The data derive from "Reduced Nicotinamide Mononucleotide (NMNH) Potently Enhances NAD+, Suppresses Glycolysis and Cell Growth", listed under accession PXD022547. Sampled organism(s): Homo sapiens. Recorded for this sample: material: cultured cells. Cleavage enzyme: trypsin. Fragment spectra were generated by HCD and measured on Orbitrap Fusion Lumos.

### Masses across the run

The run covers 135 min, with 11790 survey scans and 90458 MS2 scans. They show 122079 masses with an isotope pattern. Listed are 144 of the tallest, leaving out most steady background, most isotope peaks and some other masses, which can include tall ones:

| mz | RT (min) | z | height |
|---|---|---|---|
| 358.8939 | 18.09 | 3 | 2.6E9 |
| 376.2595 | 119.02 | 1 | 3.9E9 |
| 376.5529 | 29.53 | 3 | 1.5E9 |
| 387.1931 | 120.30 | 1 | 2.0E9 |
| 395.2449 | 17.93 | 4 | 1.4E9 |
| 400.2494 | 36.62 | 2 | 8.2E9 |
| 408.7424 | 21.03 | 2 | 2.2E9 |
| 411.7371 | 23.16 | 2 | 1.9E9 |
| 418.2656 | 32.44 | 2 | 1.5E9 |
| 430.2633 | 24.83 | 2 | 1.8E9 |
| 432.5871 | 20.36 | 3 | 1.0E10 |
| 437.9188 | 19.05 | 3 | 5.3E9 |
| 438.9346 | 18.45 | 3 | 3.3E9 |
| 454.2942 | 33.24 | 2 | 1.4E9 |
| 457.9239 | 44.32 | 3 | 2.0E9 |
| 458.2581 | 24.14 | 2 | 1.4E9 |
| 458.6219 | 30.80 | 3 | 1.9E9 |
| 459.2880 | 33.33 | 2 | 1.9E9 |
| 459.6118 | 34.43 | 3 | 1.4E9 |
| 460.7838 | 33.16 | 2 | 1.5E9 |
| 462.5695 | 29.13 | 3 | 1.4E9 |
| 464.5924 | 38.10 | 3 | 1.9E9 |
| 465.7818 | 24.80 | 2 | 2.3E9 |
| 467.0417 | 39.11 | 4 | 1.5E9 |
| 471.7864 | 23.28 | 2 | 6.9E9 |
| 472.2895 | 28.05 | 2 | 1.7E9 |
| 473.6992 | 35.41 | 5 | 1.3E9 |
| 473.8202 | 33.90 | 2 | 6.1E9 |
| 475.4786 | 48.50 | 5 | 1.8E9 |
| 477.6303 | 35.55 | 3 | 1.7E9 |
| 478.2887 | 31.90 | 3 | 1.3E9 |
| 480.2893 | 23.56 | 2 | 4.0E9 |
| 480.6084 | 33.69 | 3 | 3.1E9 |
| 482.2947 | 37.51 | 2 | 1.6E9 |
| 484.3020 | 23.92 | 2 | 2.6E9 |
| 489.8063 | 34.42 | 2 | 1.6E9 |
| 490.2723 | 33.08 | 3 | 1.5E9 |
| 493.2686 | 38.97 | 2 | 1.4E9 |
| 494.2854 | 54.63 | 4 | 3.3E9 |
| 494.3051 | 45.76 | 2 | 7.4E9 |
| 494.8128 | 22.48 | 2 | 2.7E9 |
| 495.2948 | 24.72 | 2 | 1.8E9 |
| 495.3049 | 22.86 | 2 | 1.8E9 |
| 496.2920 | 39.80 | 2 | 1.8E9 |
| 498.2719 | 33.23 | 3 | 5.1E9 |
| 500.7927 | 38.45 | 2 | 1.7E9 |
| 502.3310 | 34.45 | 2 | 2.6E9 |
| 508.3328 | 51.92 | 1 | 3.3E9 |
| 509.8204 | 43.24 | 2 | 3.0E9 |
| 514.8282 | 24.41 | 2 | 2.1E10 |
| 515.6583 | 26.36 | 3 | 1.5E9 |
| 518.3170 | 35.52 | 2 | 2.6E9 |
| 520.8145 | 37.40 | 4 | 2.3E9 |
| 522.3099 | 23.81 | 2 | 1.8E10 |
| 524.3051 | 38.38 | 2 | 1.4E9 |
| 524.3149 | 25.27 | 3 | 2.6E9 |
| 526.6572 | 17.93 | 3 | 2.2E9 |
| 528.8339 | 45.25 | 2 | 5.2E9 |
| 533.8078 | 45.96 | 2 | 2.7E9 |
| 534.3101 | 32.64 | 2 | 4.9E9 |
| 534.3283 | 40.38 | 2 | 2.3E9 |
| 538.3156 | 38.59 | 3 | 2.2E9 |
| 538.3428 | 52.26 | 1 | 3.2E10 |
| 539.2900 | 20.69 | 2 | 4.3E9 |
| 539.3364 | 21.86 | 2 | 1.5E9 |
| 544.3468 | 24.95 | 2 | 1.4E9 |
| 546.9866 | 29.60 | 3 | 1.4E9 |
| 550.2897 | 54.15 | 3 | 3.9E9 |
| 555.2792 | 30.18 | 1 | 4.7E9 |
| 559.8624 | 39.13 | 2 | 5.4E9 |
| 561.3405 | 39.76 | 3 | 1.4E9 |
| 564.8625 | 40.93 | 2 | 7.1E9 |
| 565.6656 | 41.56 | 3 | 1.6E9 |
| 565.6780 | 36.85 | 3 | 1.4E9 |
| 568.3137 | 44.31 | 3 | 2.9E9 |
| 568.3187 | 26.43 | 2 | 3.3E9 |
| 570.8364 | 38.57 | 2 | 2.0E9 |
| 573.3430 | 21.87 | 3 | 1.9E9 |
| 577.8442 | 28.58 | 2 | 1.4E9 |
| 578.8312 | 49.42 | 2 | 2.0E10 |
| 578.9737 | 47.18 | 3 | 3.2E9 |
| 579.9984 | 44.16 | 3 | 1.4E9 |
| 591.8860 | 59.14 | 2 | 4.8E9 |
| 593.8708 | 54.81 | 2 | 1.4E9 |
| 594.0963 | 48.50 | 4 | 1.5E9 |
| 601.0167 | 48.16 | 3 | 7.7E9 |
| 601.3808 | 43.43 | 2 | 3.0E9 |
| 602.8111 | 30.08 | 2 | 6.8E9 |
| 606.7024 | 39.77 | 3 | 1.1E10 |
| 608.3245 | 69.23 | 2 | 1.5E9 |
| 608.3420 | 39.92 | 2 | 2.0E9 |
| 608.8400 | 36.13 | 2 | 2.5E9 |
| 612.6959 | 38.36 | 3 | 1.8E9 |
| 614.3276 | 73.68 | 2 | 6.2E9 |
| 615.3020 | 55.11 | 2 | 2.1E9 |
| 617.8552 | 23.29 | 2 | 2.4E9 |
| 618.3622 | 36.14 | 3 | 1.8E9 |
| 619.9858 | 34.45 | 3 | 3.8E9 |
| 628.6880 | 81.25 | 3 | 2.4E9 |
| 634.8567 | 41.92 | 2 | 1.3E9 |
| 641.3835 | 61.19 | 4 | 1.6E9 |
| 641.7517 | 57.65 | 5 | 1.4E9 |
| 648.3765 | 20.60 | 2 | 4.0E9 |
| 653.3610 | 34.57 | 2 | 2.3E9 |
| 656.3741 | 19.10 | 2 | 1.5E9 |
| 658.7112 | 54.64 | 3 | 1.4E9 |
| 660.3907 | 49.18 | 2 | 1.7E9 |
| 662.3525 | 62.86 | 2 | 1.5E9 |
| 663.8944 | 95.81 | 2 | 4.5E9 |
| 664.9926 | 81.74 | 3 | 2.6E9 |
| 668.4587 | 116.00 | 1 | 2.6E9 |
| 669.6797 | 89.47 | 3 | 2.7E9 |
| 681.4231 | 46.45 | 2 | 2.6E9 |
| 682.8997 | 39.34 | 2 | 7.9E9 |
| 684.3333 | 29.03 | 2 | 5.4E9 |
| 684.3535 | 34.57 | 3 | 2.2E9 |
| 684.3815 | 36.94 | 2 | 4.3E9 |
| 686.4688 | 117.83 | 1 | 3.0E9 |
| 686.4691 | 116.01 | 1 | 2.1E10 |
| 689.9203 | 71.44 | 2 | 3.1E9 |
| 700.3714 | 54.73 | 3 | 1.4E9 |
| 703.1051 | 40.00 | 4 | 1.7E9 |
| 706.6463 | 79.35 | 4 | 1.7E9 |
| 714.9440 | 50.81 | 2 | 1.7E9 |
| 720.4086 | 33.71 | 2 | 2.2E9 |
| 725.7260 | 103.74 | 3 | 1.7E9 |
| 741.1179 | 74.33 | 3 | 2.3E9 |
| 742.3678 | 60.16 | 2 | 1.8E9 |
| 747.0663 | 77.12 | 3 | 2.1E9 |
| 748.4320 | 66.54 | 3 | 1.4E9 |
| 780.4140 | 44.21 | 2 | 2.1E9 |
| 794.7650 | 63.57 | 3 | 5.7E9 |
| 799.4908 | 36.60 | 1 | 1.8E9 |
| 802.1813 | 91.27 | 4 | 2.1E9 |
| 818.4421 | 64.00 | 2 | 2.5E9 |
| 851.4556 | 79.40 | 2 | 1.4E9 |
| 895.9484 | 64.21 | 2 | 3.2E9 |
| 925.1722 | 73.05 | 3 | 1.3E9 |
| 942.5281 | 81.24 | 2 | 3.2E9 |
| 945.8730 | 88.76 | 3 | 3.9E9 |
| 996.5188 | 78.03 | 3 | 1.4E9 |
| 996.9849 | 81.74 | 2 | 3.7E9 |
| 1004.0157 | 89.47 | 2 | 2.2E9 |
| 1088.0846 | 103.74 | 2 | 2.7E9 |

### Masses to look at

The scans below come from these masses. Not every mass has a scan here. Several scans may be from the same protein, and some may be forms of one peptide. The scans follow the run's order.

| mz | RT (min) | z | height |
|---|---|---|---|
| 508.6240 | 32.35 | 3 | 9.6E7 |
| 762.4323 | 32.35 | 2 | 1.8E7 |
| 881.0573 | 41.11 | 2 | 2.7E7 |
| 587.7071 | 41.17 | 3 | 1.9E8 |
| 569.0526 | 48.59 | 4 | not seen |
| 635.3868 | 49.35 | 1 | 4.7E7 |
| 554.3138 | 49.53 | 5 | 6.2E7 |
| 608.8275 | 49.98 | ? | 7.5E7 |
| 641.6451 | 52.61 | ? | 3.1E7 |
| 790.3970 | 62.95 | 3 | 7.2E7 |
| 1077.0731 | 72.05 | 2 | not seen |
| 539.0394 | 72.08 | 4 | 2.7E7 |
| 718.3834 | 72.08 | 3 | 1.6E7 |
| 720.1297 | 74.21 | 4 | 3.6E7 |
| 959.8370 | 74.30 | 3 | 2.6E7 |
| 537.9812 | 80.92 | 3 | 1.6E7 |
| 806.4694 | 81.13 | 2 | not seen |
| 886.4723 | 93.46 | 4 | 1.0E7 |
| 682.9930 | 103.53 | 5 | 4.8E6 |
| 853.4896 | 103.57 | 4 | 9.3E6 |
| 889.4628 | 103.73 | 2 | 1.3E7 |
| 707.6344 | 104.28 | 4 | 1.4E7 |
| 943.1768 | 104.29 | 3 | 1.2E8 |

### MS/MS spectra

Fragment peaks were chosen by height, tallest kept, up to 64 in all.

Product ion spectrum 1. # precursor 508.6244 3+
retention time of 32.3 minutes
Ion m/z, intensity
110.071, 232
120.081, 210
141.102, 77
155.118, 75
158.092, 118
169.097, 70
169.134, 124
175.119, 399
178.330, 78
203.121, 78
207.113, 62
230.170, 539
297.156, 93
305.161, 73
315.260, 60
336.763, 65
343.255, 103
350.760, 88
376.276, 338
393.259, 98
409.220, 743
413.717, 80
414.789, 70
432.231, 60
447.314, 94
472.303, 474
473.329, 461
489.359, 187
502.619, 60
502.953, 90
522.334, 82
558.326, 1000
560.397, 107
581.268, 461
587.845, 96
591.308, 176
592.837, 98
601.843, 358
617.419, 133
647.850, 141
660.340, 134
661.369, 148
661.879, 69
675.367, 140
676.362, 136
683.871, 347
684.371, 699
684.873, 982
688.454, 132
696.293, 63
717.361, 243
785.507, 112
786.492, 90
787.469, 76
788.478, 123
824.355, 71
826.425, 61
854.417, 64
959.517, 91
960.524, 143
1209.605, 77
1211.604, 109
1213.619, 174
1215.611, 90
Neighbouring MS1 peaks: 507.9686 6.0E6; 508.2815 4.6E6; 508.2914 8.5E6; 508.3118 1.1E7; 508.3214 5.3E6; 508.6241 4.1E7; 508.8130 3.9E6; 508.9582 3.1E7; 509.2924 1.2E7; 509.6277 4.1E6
Annotated peaks: 175.119 is y1 +R, 409.220 is y3 +SF, 581.268 is y5 +GD, 696.293 is y6 +D, 824.355 is y7 +Q, 591.308 is y8^2+ +K[TMT6plex], 343.255 is b1 +[TMT6plex]-L, 350.760 is b2^2+ +K[TMT6plex], 414.789 is b3^2+ +Q, 472.303 is b4^2+ +D, 558.326 is b6^2+ +GD, 601.843 is b7^2+ +S, 158.092 is y1-NH3, 305.161 is y2-NH3, 592.837 is b7-H2O^2+, 315.260 is a1, 502.619 is p-H2O^3+, 502.953 is p-NH3^3+, 120.081 is imm. F, 230.170 is tag ion
Proposed sequence: [TMT6plex]-LK[TMT6plex]QDGDSFR
ID confidence: 99%

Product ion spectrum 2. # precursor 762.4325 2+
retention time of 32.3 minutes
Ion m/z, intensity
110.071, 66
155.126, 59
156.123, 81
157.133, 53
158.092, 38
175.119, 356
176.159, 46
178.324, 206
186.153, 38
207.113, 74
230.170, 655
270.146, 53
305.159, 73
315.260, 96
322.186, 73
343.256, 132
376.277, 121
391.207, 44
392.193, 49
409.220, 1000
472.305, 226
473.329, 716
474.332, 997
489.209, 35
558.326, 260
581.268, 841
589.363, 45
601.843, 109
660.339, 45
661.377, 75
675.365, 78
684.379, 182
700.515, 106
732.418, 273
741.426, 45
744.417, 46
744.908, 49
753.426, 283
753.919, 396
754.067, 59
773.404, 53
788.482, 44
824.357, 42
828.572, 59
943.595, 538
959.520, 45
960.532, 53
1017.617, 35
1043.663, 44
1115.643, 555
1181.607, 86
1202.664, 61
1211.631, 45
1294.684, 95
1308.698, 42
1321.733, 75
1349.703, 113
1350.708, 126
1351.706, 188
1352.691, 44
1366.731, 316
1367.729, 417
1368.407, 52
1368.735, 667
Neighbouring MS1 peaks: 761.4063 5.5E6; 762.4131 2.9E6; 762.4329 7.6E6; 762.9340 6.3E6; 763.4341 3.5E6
The same neutral mass as scan 1, at another charge and at about the same time. The peaks in common include that scan's b1, b4^2+, b6^2+, b7^2+, y1, y3, y5 and y7.
Annotated peaks: 175.119 is y1 +R, 322.186 is y2 +F, 409.220 is y3 +S, 581.268 is y5 +GD, 824.357 is y7 +QD, 1181.607 is y8 +K[TMT6plex], 343.256 is b1 +[TMT6plex]-L, 700.515 is b2 +K[TMT6plex], 828.572 is b3 +Q, 943.595 is b4 +D, 472.305 is b4^2+, 1115.643 is b6 +GD, 558.326 is b6^2+, 1202.664 is b7 +S, 601.843 is b7^2+, 675.365 is b8^2+ +F, 158.092 is y1-NH3, 305.159 is y2-NH3, 391.207 is y3-H2O, 392.193 is y3-NH3, 315.260 is a1, 753.426 is p-H2O^2+, 753.919 is p-NH3^2+, 230.170 is tag ion
Proposed sequence: [TMT6plex]-LK[TMT6plex]QDGDSFR
ID confidence: 99%

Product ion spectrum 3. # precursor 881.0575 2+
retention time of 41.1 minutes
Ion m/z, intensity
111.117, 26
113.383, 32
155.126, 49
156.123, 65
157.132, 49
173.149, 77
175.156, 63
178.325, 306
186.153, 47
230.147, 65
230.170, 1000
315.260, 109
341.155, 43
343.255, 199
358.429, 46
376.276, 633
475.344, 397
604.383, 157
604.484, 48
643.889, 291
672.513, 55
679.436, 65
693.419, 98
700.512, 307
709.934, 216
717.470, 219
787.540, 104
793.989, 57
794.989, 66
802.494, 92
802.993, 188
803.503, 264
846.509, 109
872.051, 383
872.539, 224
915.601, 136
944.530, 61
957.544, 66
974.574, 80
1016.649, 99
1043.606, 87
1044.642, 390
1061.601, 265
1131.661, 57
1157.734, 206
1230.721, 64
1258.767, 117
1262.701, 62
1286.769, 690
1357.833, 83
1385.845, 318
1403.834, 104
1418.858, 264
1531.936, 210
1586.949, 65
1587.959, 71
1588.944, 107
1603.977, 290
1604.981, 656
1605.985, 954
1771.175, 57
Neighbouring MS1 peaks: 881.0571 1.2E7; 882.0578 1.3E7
Annotated peaks: 376.276 is y1 +K[TMT6plex], 475.344 is y2 +V, 604.383 is y3 +E, 717.470 is y4 +L, 846.509 is y5 +E, 974.574 is y6 +Q, 1061.601 is y7 +S, 1418.858 is y8 +K[TMT6plex], 709.934 is y8^2+, 343.255 is b1 +[TMT6plex]-I, 700.512 is b2 +K[TMT6plex], 787.540 is b3 +S, 915.601 is b4 +Q, 1044.642 is b5 +E, 1157.734 is b6 +L, 1286.769 is b7 +E, 643.889 is b7^2+, 1385.845 is b8 +V, 693.419 is b8^2+, 957.544 is y6-NH3, 1043.606 is y7-H2O, 315.260 is a1, 672.513 is a2, 1016.649 is a5, 872.051 is p-H2O^2+, 872.539 is p-NH3^2+, 230.170 is tag ion
Proposed sequence: [TMT6plex]-IK[TMT6plex]SQELEVK[TMT6plex]
ID confidence: 99%

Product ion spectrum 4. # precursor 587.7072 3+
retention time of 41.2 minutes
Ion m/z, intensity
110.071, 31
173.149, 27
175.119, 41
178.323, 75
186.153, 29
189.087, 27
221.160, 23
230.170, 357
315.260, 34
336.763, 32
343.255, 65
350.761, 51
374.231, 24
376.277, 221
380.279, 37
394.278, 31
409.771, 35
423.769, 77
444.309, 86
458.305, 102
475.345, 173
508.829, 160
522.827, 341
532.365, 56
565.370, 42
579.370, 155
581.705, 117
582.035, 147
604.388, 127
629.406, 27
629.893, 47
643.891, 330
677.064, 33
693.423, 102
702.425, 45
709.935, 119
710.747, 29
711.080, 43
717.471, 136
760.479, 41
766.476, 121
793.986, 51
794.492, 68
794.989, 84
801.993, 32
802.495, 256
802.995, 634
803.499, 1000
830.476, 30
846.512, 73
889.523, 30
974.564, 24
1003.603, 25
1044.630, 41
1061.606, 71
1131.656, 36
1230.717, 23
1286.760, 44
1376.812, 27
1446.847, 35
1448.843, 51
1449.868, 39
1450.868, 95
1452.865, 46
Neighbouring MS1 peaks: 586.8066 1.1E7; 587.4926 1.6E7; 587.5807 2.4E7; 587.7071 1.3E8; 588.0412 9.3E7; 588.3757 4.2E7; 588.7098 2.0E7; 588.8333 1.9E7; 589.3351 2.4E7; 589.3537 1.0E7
Same neutral mass as scan 3, at another charge and at about the same time. Recurring here: that scan's b8^2+, y1, y2, y3, y4, y5, y7 and y8^2+.
Annotated peaks: 376.277 is y1 +K[TMT6plex], 475.345 is y2 +V, 604.388 is y3 +E, 717.471 is y4 +L, 846.512 is y5 +E, 1061.606 is y7 +SQ, 709.935 is y8^2+ +K[TMT6plex], 343.255 is b1 +[TMT6plex]-I, 350.761 is b2^2+ +K[TMT6plex], 394.278 is b3^2+ +S, 458.305 is b4^2+ +Q, 522.827 is b5^2+ +E, 579.370 is b6^2+ +L, 643.891 is b7^2+ +E, 693.423 is b8^2+ +V, 315.260 is a1, 581.705 is p-H2O^3+, 582.035 is p-NH3^3+, 230.170 is tag ion
Proposed sequence: [TMT6plex]-IK[TMT6plex]SQELEVK[TMT6plex]
ID confidence: 99%

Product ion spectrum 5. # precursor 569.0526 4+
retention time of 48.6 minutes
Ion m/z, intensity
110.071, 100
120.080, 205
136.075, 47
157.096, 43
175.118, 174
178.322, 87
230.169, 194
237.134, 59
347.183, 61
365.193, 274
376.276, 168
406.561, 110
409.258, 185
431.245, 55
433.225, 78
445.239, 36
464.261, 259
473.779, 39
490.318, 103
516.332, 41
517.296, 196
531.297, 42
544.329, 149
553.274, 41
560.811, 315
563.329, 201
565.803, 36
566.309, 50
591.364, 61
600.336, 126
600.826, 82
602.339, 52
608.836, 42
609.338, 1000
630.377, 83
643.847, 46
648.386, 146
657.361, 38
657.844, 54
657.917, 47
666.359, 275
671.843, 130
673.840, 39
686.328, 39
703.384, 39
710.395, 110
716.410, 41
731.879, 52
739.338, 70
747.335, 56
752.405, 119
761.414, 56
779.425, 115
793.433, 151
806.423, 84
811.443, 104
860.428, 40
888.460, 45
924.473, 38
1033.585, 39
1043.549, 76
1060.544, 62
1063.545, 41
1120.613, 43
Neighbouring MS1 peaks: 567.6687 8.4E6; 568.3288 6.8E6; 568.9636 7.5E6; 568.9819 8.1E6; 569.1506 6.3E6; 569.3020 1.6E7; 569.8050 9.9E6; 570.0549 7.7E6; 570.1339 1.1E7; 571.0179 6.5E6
Annotated peaks: 175.118 is y1 +R, 409.258 is y5^2+, 473.779 is y6^2+ +E, 1033.585 is y7 +S, 517.296 is y7^2+, 1120.613 is y8 +S, 560.811 is y8^2+, 609.338 is y9^2+ +P, 406.561 is y9^3+, 666.359 is y10^2+ +N, 731.879 is y11^2+ +M, 365.193 is b3 +NLH, 464.261 is b4 +V, 563.329 is b5 +V, 710.395 is b6 +F, 811.443 is b7 +T, 630.377 is y3-NH3, 600.336 is y9-H2O^2+, 600.826 is y9-NH3^2+, 657.844 is y10-NH3^2+, 347.183 is b3-H2O, 793.433 is b7-H2O, 924.473 is b8-H2O, 237.134 is int HV, 110.071 is imm. H, 120.080 is imm. F, 230.169 is tag ion
Proposed sequence: NLHVVFTMNPSSEGLK[TMT6plex]DR
ID confidence: 99%

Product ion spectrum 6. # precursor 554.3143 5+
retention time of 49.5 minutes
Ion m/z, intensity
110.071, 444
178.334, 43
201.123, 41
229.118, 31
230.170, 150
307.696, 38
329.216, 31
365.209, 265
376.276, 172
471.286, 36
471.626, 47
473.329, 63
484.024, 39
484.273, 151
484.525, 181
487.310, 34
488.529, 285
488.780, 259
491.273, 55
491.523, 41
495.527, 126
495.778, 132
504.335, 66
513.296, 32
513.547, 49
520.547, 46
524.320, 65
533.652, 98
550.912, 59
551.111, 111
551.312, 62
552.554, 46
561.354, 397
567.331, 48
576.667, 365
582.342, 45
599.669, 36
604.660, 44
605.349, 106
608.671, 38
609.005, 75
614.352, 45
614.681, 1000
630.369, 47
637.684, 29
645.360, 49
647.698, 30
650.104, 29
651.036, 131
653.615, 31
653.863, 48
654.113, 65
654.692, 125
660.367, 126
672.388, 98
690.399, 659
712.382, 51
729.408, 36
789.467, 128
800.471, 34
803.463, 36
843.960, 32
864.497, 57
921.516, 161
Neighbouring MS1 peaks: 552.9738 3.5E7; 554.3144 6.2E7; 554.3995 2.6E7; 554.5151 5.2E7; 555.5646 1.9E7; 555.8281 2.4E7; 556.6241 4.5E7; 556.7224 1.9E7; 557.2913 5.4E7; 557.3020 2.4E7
Annotated peaks: 376.276 is y1 +K[TMT6plex], 504.335 is y2 +Q, 561.354 is y3 +G, 690.399 is y4 +E, 789.467 is y5 +V, 307.696 is b3^2+ +[TMT6plex]-RVE, 729.408 is b4 +D, 365.209 is b4^2+, 471.286 is b6^2+ +VL, 471.626 is b9^3+ +GK[TMT6plex]G, 533.652 is b10^3+ +W, 864.497 is b11^2+ +E, 576.667 is b11^3+, 921.516 is b12^2+ +N, 614.681 is b12^3+, 660.367 is b13^3+ +H, 487.310 is y2-NH3, 672.388 is y4-H2O, 712.382 is b4-NH3, 550.912 is p-NH3^5+, 201.123 is int VE-CO, 229.118 is int VE, 110.071 is imm. H, 230.170 is tag ion, 551.111 is p-NH3^5+ isotope, 551.312 is p-NH3^5+ 2nd isotope
Proposed sequence: [TMT6plex]-RVEDVLGK[TMT6plex]GWENHVEGQK[TMT6plex]
ID confidence: 99%

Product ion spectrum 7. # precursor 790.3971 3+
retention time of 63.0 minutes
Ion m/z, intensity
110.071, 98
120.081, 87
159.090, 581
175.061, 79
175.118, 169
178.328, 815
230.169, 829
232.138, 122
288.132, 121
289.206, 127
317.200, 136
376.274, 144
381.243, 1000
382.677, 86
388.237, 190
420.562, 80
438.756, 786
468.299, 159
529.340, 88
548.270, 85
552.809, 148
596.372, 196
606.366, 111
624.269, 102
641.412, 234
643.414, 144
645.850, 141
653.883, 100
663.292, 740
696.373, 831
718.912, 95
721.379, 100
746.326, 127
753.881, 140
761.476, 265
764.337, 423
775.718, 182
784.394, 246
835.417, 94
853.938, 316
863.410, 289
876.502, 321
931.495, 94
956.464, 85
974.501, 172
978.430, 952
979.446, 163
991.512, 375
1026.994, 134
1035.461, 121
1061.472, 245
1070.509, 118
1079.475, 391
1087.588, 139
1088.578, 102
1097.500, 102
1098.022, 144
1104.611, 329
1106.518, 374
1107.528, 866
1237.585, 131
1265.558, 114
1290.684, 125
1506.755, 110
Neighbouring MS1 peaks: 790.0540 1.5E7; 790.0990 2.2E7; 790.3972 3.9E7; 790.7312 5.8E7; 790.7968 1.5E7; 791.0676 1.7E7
Annotated peaks: 175.118 is y1 +R, 232.138 is y2 +G, 761.476 is y5 +TAK[TMT6plex], 381.243 is y5^2+, 876.502 is y6 +D, 438.756 is y6^2+, 1104.611 is y8 +LD, 552.809 is y8^2+, 1290.684 is y9 +W, 645.850 is y9^2+, 696.373 is y10^2+ +T, 1506.755 is y11 +D, 753.881 is y11^2+, 853.938 is y13^2+ +TV, 1026.994 is y16^2+ +AC[Carbamidomethyl]D, 317.200 is b1 +[TMT6plex]-S, 388.237 is b2 +A, 548.270 is b3 +C[Carbamidomethyl], 663.292 is b4 +D, 764.337 is b5 +T, 863.410 is b6 +V, 978.430 is b7 +D, 1079.475 is b8 +T, 1265.558 is b9 +W, 1098.022 is b16^2+, 974.501 is y7-NH3, 1087.588 is y8-NH3, 746.326 is b5-H2O, 1061.472 is b8-H2O, 289.206 is a1, 784.394 is p-H2O^3+, 288.132 is int TW, 159.090 is imm. W, 230.169 is tag ion
Proposed sequence: [TMT6plex]-SAC[Carbamidomethyl]DTVDTWLDDTAK[TMT6plex]GR
ID confidence: 99%

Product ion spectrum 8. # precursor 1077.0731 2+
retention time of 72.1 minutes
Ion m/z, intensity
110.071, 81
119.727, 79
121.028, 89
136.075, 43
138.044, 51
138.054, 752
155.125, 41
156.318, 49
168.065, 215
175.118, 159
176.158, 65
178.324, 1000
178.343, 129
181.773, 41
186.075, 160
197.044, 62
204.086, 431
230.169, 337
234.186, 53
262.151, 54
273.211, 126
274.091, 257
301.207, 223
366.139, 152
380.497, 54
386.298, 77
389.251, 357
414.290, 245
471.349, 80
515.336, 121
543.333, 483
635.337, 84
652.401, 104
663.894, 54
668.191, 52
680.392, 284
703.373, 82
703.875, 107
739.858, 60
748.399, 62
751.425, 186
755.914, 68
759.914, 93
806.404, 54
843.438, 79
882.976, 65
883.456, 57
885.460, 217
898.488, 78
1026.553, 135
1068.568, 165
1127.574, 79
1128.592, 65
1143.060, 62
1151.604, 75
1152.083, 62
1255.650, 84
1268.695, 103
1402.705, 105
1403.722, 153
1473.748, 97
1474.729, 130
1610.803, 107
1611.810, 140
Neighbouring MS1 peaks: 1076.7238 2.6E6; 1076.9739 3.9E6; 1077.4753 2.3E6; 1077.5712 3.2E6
Annotated peaks: 175.118 is y1 +R, 389.251 is y3 +LT, 748.399 is y6 +IMD, 885.460 is y7 +H, 1127.574 is y9 +LE, 1255.650 is y10 +Q, 1402.705 is y11 +F, 1473.748 is y12 +A, 1610.803 is y13 +H, 301.207 is b1 +[TMT6plex]-A, 414.290 is b2 +L, 543.333 is b3 +E, 680.392 is b4 +H, 751.425 is b5 +A, 898.488 is b6 +F, 1026.553 is b7 +Q, 703.373 is b10^2+ +LEH, 759.914 is b11^2+ +I, 273.211 is a1, 386.298 is a2, 515.336 is a3, 1068.568 is p-NH3^2+, 110.071 is imm. H, 230.169 is tag ion, 703.875 is b10^2+ isotope, 1611.810 is y13 isotope
Proposed sequence: [TMT6plex]-ALEHAFQLEHIMDLTR
ID confidence: 99%

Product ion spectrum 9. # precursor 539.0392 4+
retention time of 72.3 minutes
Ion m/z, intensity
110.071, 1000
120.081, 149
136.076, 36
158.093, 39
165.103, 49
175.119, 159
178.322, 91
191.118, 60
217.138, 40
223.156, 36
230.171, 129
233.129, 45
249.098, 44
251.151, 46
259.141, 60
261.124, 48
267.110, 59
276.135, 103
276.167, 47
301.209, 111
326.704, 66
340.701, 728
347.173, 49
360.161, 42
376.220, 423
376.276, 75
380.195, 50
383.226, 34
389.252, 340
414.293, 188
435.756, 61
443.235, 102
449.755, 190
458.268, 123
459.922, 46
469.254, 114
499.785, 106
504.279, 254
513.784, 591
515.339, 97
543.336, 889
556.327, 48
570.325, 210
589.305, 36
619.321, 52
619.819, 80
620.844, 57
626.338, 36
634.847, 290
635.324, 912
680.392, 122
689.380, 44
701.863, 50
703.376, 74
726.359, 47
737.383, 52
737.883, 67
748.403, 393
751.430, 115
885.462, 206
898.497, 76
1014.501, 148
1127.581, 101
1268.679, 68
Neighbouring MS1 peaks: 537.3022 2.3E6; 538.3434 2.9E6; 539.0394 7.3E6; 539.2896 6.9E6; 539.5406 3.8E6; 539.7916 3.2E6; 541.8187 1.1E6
The same neutral mass as scan 8, in a different charge state and at about the same time. The peaks in common include that scan's b5, b6, b10^2+, y1, y3, y6, y7 and y9.
Annotated peaks: 175.119 is y1 +R, 276.167 is y2 +T, 389.252 is y3 +L, 504.279 is y4 +D, 635.324 is y5 +M, 748.403 is y6 +I, 885.462 is y7 +H, 443.235 is y7^2+, 1014.501 is y8 +E, 1127.581 is y9 +L, 701.863 is y11^2+ +FQ, 737.383 is y12^2+ +A, 301.209 is b1 +[TMT6plex]-A, 414.293 is b2 +L, 543.336 is b3 +E, 680.392 is b4 +H, 340.701 is b4^2+, 751.430 is b5 +A, 376.220 is b5^2+, 898.497 is b6 +F, 449.755 is b6^2+, 513.784 is b7^2+ +Q, 570.325 is b8^2+ +L, 1268.679 is b9 +E, 634.847 is b9^2+, 703.376 is b10^2+ +H, 469.254 is b10^3+, 158.093 is y1-NH3, 259.141 is y2-NH3, 619.321 is y10-H2O^2+, 619.819 is y10-NH3^2+, 626.338 is b9-NH3^2+, 515.339 is a3, 223.156 is int HI-CO, 249.098 is int EH-H2O, 251.151 is int HI, 267.110 is int EH, 276.135 is int FQ, 347.173 is int AFQ, 360.161 is int IMD, 380.195 is int LEH, 110.071 is imm. H, 120.081 is imm. F, 230.171 is tag ion, 737.883 is y12^2+ isotope
Proposed sequence: [TMT6plex]-ALEHAFQLEHIMDLTR
ID confidence: 99%

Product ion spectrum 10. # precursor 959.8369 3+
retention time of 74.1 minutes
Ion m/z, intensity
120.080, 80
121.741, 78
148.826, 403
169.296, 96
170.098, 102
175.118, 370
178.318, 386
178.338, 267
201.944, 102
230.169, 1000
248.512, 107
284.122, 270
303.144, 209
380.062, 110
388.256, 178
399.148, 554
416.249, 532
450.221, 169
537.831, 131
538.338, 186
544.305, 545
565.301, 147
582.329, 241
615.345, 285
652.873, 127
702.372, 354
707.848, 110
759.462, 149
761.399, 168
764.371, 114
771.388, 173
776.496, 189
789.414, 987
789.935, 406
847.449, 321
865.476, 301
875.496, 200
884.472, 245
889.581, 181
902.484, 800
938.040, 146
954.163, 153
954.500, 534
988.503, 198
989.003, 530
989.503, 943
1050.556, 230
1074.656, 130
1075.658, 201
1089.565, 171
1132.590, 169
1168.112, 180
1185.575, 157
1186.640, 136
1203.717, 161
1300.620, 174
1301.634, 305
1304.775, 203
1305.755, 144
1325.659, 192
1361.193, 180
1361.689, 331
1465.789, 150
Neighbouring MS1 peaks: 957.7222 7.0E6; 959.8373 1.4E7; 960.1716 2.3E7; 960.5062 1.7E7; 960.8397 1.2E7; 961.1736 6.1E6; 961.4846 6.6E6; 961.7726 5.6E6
Annotated peaks: 175.118 is y1 +R, 776.496 is y4 +MLK[TMT6plex], 889.581 is y5 +I, 1074.656 is y7 +NA, 537.831 is y7^2+, 1203.717 is y8 +E, 652.873 is y9^2+ +T, 988.503 is y15^2+, 416.249 is b1 +[TMT6plex]-W, 544.305 is b2 +Q, 615.345 is b3 +A, 702.372 is b4 +S, 789.414 is b5 +S, 902.484 is b6 +L, 1300.620 is b10, 759.462 is y4-NH3, 771.388 is b5-H2O, 884.472 is b6-H2O, 388.256 is a1, 954.163 is p-NH3^3+, 284.122 is int PAD, 399.148 is int PADD, 230.169 is tag ion
Proposed sequence: [TMT6plex]-WQASSLPADDLC[Carbamidomethyl]TENAIMLK[TMT6plex]R
ID confidence: 99%

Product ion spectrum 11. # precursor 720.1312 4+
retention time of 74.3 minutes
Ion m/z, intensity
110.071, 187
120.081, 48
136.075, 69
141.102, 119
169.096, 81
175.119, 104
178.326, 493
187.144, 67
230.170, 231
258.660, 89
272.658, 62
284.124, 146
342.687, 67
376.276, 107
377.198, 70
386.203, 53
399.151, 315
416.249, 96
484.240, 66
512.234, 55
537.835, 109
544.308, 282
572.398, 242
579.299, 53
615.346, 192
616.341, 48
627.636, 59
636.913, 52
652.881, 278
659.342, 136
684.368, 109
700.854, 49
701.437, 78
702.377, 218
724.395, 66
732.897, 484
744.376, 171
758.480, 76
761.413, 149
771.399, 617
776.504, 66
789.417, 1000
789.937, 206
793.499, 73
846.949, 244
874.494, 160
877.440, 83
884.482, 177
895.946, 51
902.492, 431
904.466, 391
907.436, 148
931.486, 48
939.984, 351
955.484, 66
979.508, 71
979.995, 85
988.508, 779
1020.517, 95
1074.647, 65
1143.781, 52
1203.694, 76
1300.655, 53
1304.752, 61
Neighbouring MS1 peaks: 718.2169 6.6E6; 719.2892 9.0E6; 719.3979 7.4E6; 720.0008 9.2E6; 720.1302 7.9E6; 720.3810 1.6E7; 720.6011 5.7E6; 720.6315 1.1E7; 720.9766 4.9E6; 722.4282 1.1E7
The same neutral mass as scan 10, at another charge and at about the same time. Recurring here: scan 10's b3, b4, b6, y1, y4, y7^2+, y9^2+ and y15^2+.
Annotated peaks: 175.119 is y1 +R, 776.504 is y4 +MLK[TMT6plex], 537.835 is y7^2+ +NAI, 1304.752 is y9 +TE, 652.881 is y9^2+, 732.897 is y10^2+ +C[Carbamidomethyl], 846.949 is y12^2+ +DL, 904.466 is y13^2+ +D, 939.984 is y14^2+ +A, 988.508 is y15^2+ +P, 659.342 is y15^3+, 416.249 is b1 +[TMT6plex]-W, 544.308 is b2 +Q, 615.346 is b3 +A, 702.377 is b4 +S, 902.492 is b6 +SL, 895.946 is y13-NH3^2+, 979.508 is y15-H2O^2+, 979.995 is y15-NH3^2+, 684.368 is b4-H2O, 771.399 is b5-H2O, 884.482 is b6-H2O, 874.494 is a6, 141.102 is int PA-CO, 169.096 is int PA, 284.124 is int PAD, 399.151 is int PADD, 512.234 is int PADDL, 230.170 is tag ion
Proposed sequence: [TMT6plex]-WQASSLPADDLC[Carbamidomethyl]TENAIMLK[TMT6plex]R
ID confidence: 99%

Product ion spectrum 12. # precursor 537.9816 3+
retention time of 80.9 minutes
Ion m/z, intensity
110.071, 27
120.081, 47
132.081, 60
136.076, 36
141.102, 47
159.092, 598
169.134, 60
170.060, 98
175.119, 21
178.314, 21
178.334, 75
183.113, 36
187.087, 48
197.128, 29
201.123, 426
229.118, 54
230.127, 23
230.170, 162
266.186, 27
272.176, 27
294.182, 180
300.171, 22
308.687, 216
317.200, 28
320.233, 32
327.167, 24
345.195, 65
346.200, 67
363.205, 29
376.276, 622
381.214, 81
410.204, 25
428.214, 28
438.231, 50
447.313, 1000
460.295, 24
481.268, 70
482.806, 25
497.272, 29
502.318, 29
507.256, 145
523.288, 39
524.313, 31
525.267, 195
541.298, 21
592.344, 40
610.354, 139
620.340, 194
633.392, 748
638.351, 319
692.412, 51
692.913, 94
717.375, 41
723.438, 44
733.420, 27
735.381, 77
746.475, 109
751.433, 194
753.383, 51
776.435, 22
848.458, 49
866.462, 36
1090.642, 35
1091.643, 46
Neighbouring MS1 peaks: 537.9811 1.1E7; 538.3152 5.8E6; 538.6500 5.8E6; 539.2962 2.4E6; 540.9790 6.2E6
Annotated peaks: 376.276 is y1 +K[TMT6plex], 447.313 is y2 +A, 633.392 is y3 +W, 317.200 is y3^2+, 746.475 is y4 +I, 1090.642 is y8, 692.412 is y11^2+ +PPV, 229.118 is b2 +DL, 753.383 is b8, 866.462 is b9 +I, 308.687 is y3-NH3^2+, 848.458 is b9-H2O, 201.123 is a2, 169.134 is int PV-CO, 197.128 is int PV, 272.176 is int IW-CO, 294.182 is int PPV, 300.171 is int IW, 381.214 is int PPVS, 428.214 is int PVSGS, 525.267 is int PPVSGS, 541.298 is int PVSGSI, 159.092 is imm. W, 230.170 is tag ion, 1091.643 is y8 isotope
Proposed sequence: DLPPVSGSIIWAK[TMT6plex]
ID confidence: 99%

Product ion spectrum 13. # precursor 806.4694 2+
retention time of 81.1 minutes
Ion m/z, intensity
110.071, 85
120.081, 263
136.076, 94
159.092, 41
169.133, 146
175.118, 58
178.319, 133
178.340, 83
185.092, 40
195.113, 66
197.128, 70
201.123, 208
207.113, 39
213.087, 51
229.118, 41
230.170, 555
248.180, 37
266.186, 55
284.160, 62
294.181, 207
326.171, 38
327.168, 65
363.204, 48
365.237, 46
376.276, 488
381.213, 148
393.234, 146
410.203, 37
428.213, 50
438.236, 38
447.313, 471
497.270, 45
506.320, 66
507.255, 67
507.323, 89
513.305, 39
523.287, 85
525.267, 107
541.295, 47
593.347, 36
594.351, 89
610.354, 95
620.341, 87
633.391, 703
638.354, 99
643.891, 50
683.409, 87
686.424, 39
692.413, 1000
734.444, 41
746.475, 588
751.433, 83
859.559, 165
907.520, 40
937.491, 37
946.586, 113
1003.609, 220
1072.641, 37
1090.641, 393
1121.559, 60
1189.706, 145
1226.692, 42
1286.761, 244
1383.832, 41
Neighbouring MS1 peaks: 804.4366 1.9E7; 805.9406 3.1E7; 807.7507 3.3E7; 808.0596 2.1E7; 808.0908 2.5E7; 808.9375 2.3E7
The same neutral mass as scan 12, at another charge and at about the same time. Shared peaks include that scan's b2, y1, y2, y3, y4, y8 and y11^2+.
Annotated peaks: 376.276 is y1 +K[TMT6plex], 447.313 is y2 +A, 633.391 is y3 +W, 746.475 is y4 +I, 859.559 is y5 +I, 946.586 is y6 +S, 1003.609 is y7 +G, 1090.641 is y8 +S, 1189.706 is y9 +V, 1286.761 is y10 +P, 643.891 is y10^2+, 1383.832 is y11 +P, 692.413 is y11^2+, 229.118 is b2 +DL, 326.171 is b3 +P, 1072.641 is y8-H2O, 683.409 is y11-H2O^2+, 201.123 is a2, 169.133 is int PV-CO, 195.113 is int PP, 197.128 is int PV, 284.160 is int PVS, 294.181 is int PPV, 381.213 is int PPVS, 428.213 is int PVSGS, 438.236 is int PPVSG, 525.267 is int PPVSGS, 541.295 is int PVSGSI, 159.092 is imm. W, 230.170 is tag ion
Proposed sequence: DLPPVSGSIIWAK[TMT6plex]
ID confidence: 99%

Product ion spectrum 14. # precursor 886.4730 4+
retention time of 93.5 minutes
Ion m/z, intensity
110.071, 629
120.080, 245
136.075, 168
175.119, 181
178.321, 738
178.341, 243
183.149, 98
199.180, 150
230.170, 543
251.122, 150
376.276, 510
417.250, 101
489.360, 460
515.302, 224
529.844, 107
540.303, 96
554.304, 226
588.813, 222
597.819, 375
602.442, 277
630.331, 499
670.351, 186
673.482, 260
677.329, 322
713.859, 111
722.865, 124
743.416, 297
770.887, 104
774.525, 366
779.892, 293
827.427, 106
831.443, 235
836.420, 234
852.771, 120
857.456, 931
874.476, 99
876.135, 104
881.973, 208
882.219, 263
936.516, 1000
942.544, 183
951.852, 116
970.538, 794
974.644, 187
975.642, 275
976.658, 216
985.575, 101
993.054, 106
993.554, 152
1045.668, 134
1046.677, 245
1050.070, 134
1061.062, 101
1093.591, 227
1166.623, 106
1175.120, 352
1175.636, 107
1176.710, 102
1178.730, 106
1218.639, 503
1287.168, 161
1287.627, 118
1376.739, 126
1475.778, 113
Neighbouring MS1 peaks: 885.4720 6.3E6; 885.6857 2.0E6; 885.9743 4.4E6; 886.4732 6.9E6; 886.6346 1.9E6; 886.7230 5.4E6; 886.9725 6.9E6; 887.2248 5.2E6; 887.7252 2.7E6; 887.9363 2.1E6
Annotated peaks: 175.119 is y1 +R, 417.250 is y3 +IE, 677.329 is y5 +ME, 1376.739 is y9, 831.443 is y11^2+ +WV, 936.516 is y13^2+ +PI, 993.054 is y14^2+ +L, 1050.070 is y15^2+ +N, 1093.591 is y16^2+ +S, 1175.120 is y17^2+ +Y, 1218.639 is y18^2+ +S, 1287.168 is y19^2+ +H, 515.302 is b3 +[TMT6plex]-AVD, 630.331 is b4 +D, 743.416 is b5 +L, 857.456 is b6 +N, 970.538 is b7 +L, 554.304 is b8^2+ +H, 597.819 is b9^2+ +S, 722.865 is b11^2+ +YS, 779.892 is b12^2+ +N, 836.420 is b13^2+ +L, 1166.623 is y17-NH3^2+, 588.813 is b9-H2O^2+, 670.351 is b10-H2O^2+, 713.859 is b11-H2O^2+, 770.887 is b12-H2O^2+, 827.427 is b13-H2O^2+, 942.544 is a7, 881.973 is p-H2O^4+, 882.219 is p-NH3^4+, 110.071 is imm. H, 136.075 is imm. Y, 230.170 is tag ion, 993.554 is y14^2+ isotope
Proposed sequence: [TMT6plex]-AVDDLNLHSYSNLPIWVNK[TMT6plex]LDMEIER
ID confidence: 99%

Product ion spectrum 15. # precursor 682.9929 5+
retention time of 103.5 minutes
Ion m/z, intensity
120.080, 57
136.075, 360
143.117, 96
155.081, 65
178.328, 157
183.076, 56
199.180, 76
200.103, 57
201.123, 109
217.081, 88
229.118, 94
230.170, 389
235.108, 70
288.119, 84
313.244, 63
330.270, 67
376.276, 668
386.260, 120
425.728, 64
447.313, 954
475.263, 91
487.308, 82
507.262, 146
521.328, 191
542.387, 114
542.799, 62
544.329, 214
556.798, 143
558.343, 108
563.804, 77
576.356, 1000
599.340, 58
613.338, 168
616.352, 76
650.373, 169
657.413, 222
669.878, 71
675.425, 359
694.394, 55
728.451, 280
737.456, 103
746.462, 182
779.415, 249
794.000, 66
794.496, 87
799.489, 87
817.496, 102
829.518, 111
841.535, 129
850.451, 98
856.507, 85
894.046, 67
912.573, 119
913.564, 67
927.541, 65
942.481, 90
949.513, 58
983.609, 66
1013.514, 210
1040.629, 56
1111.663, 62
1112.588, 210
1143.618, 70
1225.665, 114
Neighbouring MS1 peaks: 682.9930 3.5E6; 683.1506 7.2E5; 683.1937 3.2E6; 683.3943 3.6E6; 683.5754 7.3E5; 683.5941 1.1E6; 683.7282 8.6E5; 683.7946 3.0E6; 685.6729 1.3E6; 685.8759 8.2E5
Annotated peaks: 376.276 is y1 +K[TMT6plex], 447.313 is y2 +A, 576.356 is y3 +E, 675.425 is y4 +V, 746.462 is y5 +A, 817.496 is y6 +A, 737.456 is y10^2+, 794.000 is y11^2+ +I, 829.518 is y12^2+ +A, 521.328 is b2 +YK[TMT6plex], 650.373 is b3 +E, 779.415 is b4 +E, 942.481 is b5 +Y, 1013.514 is b6 +A, 507.262 is b6^2+, 1112.588 is b7 +V, 556.798 is b7^2+, 1225.665 is b8 +L, 613.338 is b8^2+, 669.878 is b9^2+ +I, 558.343 is y3-H2O, 657.413 is y4-H2O, 728.451 is y5-H2O, 799.489 is y6-H2O, 912.573 is y7-H2O, 913.564 is y7-NH3, 200.103 is int AQ, 201.123 is int IS, 217.081 is int SE, 229.118 is int DL, 235.108 is int YA, 288.119 is int SEA, 487.308 is int K[TMT6plex]E, 542.387 is int AIK[TMT6plex], 544.329 is int K[TMT6plex]AD, 616.352 is int K[TMT6plex]EE, 136.075 is imm. Y, 230.170 is tag ion, 794.496 is y11^2+ isotope
Proposed sequence: YK[TMT6plex]EEYAVLISEAQAIK[TMT6plex]ADLAAVEAK[TMT6plex]
ID confidence: 99%

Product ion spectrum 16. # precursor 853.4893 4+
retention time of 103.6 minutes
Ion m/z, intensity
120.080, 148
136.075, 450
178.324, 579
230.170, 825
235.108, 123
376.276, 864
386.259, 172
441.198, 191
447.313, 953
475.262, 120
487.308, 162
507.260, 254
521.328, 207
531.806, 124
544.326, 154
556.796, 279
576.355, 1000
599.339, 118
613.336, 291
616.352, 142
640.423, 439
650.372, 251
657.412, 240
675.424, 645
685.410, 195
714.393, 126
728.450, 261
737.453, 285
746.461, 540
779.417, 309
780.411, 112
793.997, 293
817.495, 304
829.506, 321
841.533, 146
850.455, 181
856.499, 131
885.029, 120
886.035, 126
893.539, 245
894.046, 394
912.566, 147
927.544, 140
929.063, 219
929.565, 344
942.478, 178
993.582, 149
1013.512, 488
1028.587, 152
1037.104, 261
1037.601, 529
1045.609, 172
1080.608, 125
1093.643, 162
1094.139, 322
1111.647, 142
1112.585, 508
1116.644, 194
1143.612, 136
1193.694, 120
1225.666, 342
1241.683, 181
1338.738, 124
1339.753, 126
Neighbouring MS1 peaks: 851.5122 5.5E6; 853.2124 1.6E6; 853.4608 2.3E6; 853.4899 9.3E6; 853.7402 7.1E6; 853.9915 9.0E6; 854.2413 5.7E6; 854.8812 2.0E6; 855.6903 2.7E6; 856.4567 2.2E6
Same neutral mass as scan 15, at another charge and at about the same time. Recurring here: that scan's y1, y2, y3, y4, y5, y6, y10^2+ and y11^2+.
Annotated peaks: 376.276 is y1 +K[TMT6plex], 447.313 is y2 +A, 576.355 is y3 +E, 675.424 is y4 +V, 746.461 is y5 +A, 817.495 is y6 +A, 1045.609 is y8 +DL, 1116.644 is y9 +A, 737.453 is y10^2+ +K[TMT6plex], 793.997 is y11^2+ +I, 893.539 is y13^2+ +QA, 929.063 is y14^2+ +A, 993.582 is y15^2+ +E, 1037.104 is y16^2+ +S, 1093.643 is y17^2+ +I, 521.328 is b2 +YK[TMT6plex], 650.372 is b3 +E, 779.417 is b4 +E, 942.478 is b5 +Y, 1013.512 is b6 +A, 507.260 is b6^2+, 1112.585 is b7 +V, 556.796 is b7^2+, 1225.666 is b8 +L, 613.336 is b8^2+, 1338.738 is b9 +I, 657.412 is y4-H2O, 728.450 is y5-H2O, 912.566 is y7-H2O, 1028.587 is y8-NH3, 885.029 is y13-NH3^2+, 235.108 is int YA, 487.308 is int K[TMT6plex]E, 544.326 is int K[TMT6plex]AD, 616.352 is int K[TMT6plex]EE, 136.075 is imm. Y, 230.170 is tag ion, 894.046 is y13^2+ isotope, 929.565 is y14^2+ isotope, 1037.601 is y16^2+ isotope, 1094.139 is y17^2+ isotope, 1339.753 is b9 isotope
Proposed sequence: YK[TMT6plex]EEYAVLISEAQAIK[TMT6plex]ADLAAVEAK[TMT6plex]
ID confidence: 99%

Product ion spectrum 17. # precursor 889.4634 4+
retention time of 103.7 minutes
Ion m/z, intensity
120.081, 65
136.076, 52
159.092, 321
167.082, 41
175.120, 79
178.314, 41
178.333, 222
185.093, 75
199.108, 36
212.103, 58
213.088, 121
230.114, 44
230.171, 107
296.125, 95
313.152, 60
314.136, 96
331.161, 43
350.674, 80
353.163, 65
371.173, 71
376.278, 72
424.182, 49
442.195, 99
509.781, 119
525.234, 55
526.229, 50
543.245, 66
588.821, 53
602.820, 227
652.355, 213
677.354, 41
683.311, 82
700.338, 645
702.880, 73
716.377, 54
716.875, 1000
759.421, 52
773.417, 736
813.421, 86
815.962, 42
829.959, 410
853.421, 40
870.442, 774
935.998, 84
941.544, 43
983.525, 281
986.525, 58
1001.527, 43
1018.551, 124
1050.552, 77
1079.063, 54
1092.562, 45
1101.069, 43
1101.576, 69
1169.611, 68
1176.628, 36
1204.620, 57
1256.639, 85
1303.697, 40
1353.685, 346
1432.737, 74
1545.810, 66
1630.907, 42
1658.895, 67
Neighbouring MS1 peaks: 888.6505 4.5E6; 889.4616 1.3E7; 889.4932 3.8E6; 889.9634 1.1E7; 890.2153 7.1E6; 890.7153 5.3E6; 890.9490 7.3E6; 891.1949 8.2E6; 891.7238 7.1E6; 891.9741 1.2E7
Annotated peaks: 175.120 is y1 +R, 700.338 is y6, 350.674 is y6^2+, 813.421 is y7 +L, 870.442 is y8 +G, 983.525 is y9 +L, 1169.611 is y10 +W, 1256.639 is y11 +S, 1353.685 is y12 +P, 677.354 is y12^2+, 1018.551 is b6, 509.781 is b6^2+, 1204.620 is b7 +W, 602.820 is b7^2+, 1303.697 is b8 +V, 652.355 is b8^2+, 1432.737 is b9 +E, 716.875 is b9^2+, 1545.810 is b10 +L, 773.417 is b10^2+, 1658.895 is b11 +L, 829.959 is b11^2+, 935.998 is b13^2+ +PD, 986.525 is b14^2+ +T, 1050.552 is b15^2+ +Q, 1101.069 is b16^2+ +T, 683.311 is y6-NH3, 853.421 is y8-NH3, 1001.527 is b6-NH3, 1092.562 is b16-NH3^2+, 1630.907 is a11, 167.082 is int PS-H2O, 185.093 is int PS, 199.108 is int TP, 212.103 is int PN, 213.088 is int PD, 230.114 is int TQ, 296.125 is int PDT-H2O, 313.152 is int TQT-H2O, 314.136 is int PDT, 331.161 is int TQT, 353.163 is int PSW-H2O, 371.173 is int PSW, 442.195 is int PDTQ, 526.229 is int PNNAE, 543.245 is int PDTQT, 120.081 is imm. F, 159.092 is imm. W, 230.171 is tag ion, 1101.576 is b16^2+ isotope
Proposed sequence: [TMT6plex]-REEFVQWVELLPDTQTPSWLGLPNNAER selected as M+1
ID confidence: 99%

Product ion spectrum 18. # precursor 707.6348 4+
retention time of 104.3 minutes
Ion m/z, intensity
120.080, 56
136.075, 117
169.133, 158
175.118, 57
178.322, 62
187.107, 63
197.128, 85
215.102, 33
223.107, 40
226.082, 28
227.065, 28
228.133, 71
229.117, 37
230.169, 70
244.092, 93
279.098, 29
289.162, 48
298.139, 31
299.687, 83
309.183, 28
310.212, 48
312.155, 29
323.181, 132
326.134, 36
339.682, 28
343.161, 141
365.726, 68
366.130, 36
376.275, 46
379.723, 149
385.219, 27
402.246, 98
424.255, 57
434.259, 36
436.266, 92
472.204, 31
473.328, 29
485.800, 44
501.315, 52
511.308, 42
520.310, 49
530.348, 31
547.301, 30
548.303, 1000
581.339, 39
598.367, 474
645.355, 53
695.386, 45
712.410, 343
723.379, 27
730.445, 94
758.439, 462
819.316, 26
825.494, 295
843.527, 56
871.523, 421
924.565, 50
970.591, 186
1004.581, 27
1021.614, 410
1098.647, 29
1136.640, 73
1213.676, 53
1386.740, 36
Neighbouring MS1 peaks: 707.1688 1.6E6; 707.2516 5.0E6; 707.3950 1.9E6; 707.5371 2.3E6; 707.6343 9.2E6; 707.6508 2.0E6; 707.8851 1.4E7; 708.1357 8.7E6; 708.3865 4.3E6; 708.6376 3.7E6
Annotated peaks: 175.118 is y1 +R, 289.162 is y2 +N, 402.246 is y3 +L, 501.315 is y4 +V, 598.367 is y5 +P, 299.687 is y5^2+, 712.410 is y6 +N, 825.494 is y7 +L, 924.565 is y8 +V, 1021.614 is y9 +P, 511.308 is y9^2+, 1136.640 is y10 +D, 1386.740 is y12 +SY, 434.259 is b2 +[TMT6plex]-FG, 548.303 is b3 +N, 645.355 is b4 +P, 758.439 is b5 +L, 871.523 is b6 +L, 970.591 is b7 +V, 1098.647 is b8 +Q, 1213.676 is b9 +D, 385.219 is y3-NH3, 581.339 is y5-NH3, 695.386 is y6-NH3, 1004.581 is y9-NH3, 520.310 is a3, 730.445 is a5, 843.527 is a6, 169.133 is int PV-CO, 187.107 is int DV-CO, 197.128 is int PV, 215.102 is int DV, 228.133 is int VQ, 229.117 is int VE, 244.092 is int QD, 279.098 is int YD, 310.212 is int PVL, 312.155 is int DPV, 343.161 is int VQD, 366.130 is int SYD, 424.255 is int PVLN, 472.204 is int QDVE, 120.080 is imm. F, 136.075 is imm. Y, 230.169 is tag ion
Proposed sequence: [TMT6plex]-FGNPLLVQDVESYDPVLNPVLNR
ID confidence: 99%

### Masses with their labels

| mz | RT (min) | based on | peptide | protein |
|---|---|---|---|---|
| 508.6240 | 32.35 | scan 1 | [TMT6plex]-LK[TMT6plex]QDGDSFR | DYNC1H1 |
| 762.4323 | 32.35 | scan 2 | [TMT6plex]-LK[TMT6plex]QDGDSFR | DYNC1H1 |
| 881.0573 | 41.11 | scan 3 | [TMT6plex]-IK[TMT6plex]SQELEVK[TMT6plex] | DYNC1H1 |
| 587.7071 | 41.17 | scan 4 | [TMT6plex]-IK[TMT6plex]SQELEVK[TMT6plex] | DYNC1H1 |
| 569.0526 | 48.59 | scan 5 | NLHVVFTMNPSSEGLK[TMT6plex]DR | DYNC1H1 |
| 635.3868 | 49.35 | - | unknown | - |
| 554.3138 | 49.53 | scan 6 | [TMT6plex]-RVEDVLGK[TMT6plex]GWENHVEGQK[TMT6plex] | DYNC1H1 |
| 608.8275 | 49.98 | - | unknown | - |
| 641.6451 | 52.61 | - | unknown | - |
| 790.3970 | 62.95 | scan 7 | [TMT6plex]-SAC[Carbamidomethyl]DTVDTWLDDTAK[TMT6plex]GR | DYNC1H1 |
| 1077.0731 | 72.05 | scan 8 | [TMT6plex]-ALEHAFQLEHIMDLTR | DYNC1H1 |
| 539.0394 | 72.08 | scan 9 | [TMT6plex]-ALEHAFQLEHIMDLTR | DYNC1H1 |
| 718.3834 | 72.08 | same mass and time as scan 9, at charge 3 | [TMT6plex]-ALEHAFQLEHIMDLTR | DYNC1H1 |
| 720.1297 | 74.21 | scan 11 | [TMT6plex]-WQASSLPADDLC[Carbamidomethyl]TENAIMLK[TMT6plex]R | DYNC1H1 |
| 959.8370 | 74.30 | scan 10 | [TMT6plex]-WQASSLPADDLC[Carbamidomethyl]TENAIMLK[TMT6plex]R | DYNC1H1 |
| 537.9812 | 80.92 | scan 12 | DLPPVSGSIIWAK[TMT6plex] | DYNC1H1 |
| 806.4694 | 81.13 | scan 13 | DLPPVSGSIIWAK[TMT6plex] | DYNC1H1 |
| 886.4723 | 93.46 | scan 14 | [TMT6plex]-AVDDLNLHSYSNLPIWVNK[TMT6plex]LDMEIER | DYNC1H1 |
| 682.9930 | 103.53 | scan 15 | YK[TMT6plex]EEYAVLISEAQAIK[TMT6plex]ADLAAVEAK[TMT6plex] | DYNC1H1 |
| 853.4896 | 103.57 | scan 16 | YK[TMT6plex]EEYAVLISEAQAIK[TMT6plex]ADLAAVEAK[TMT6plex] | DYNC1H1 |
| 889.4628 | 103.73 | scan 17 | [TMT6plex]-REEFVQWVELLPDTQTPSWLGLPNNAER selected as M+1 | DYNC1H1 |
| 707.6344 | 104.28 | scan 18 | [TMT6plex]-FGNPLLVQDVESYDPVLNPVLNR | DYNC1H1 |
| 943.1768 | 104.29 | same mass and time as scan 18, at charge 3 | [TMT6plex]-FGNPLLVQDVESYDPVLNPVLNR | DYNC1H1 |

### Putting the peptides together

- Scans 1, 2, 3, 4, 5, 6, 7, 8, 9, 10, 11, 12, 13, 14, 15, 16, 17 and 18: 12 peptides of Cytoplasmic dynein 1 heavy chain 1 (DYNC1H1, Q14204). These scans cover residues 640-652, 664-690, 884-909, 2436-2451, 3061-3078, 3224-3232, 3447-3471, 3562-3582, 3629-3651, 4214-4230 and 4302-4329 of its 4646 residues.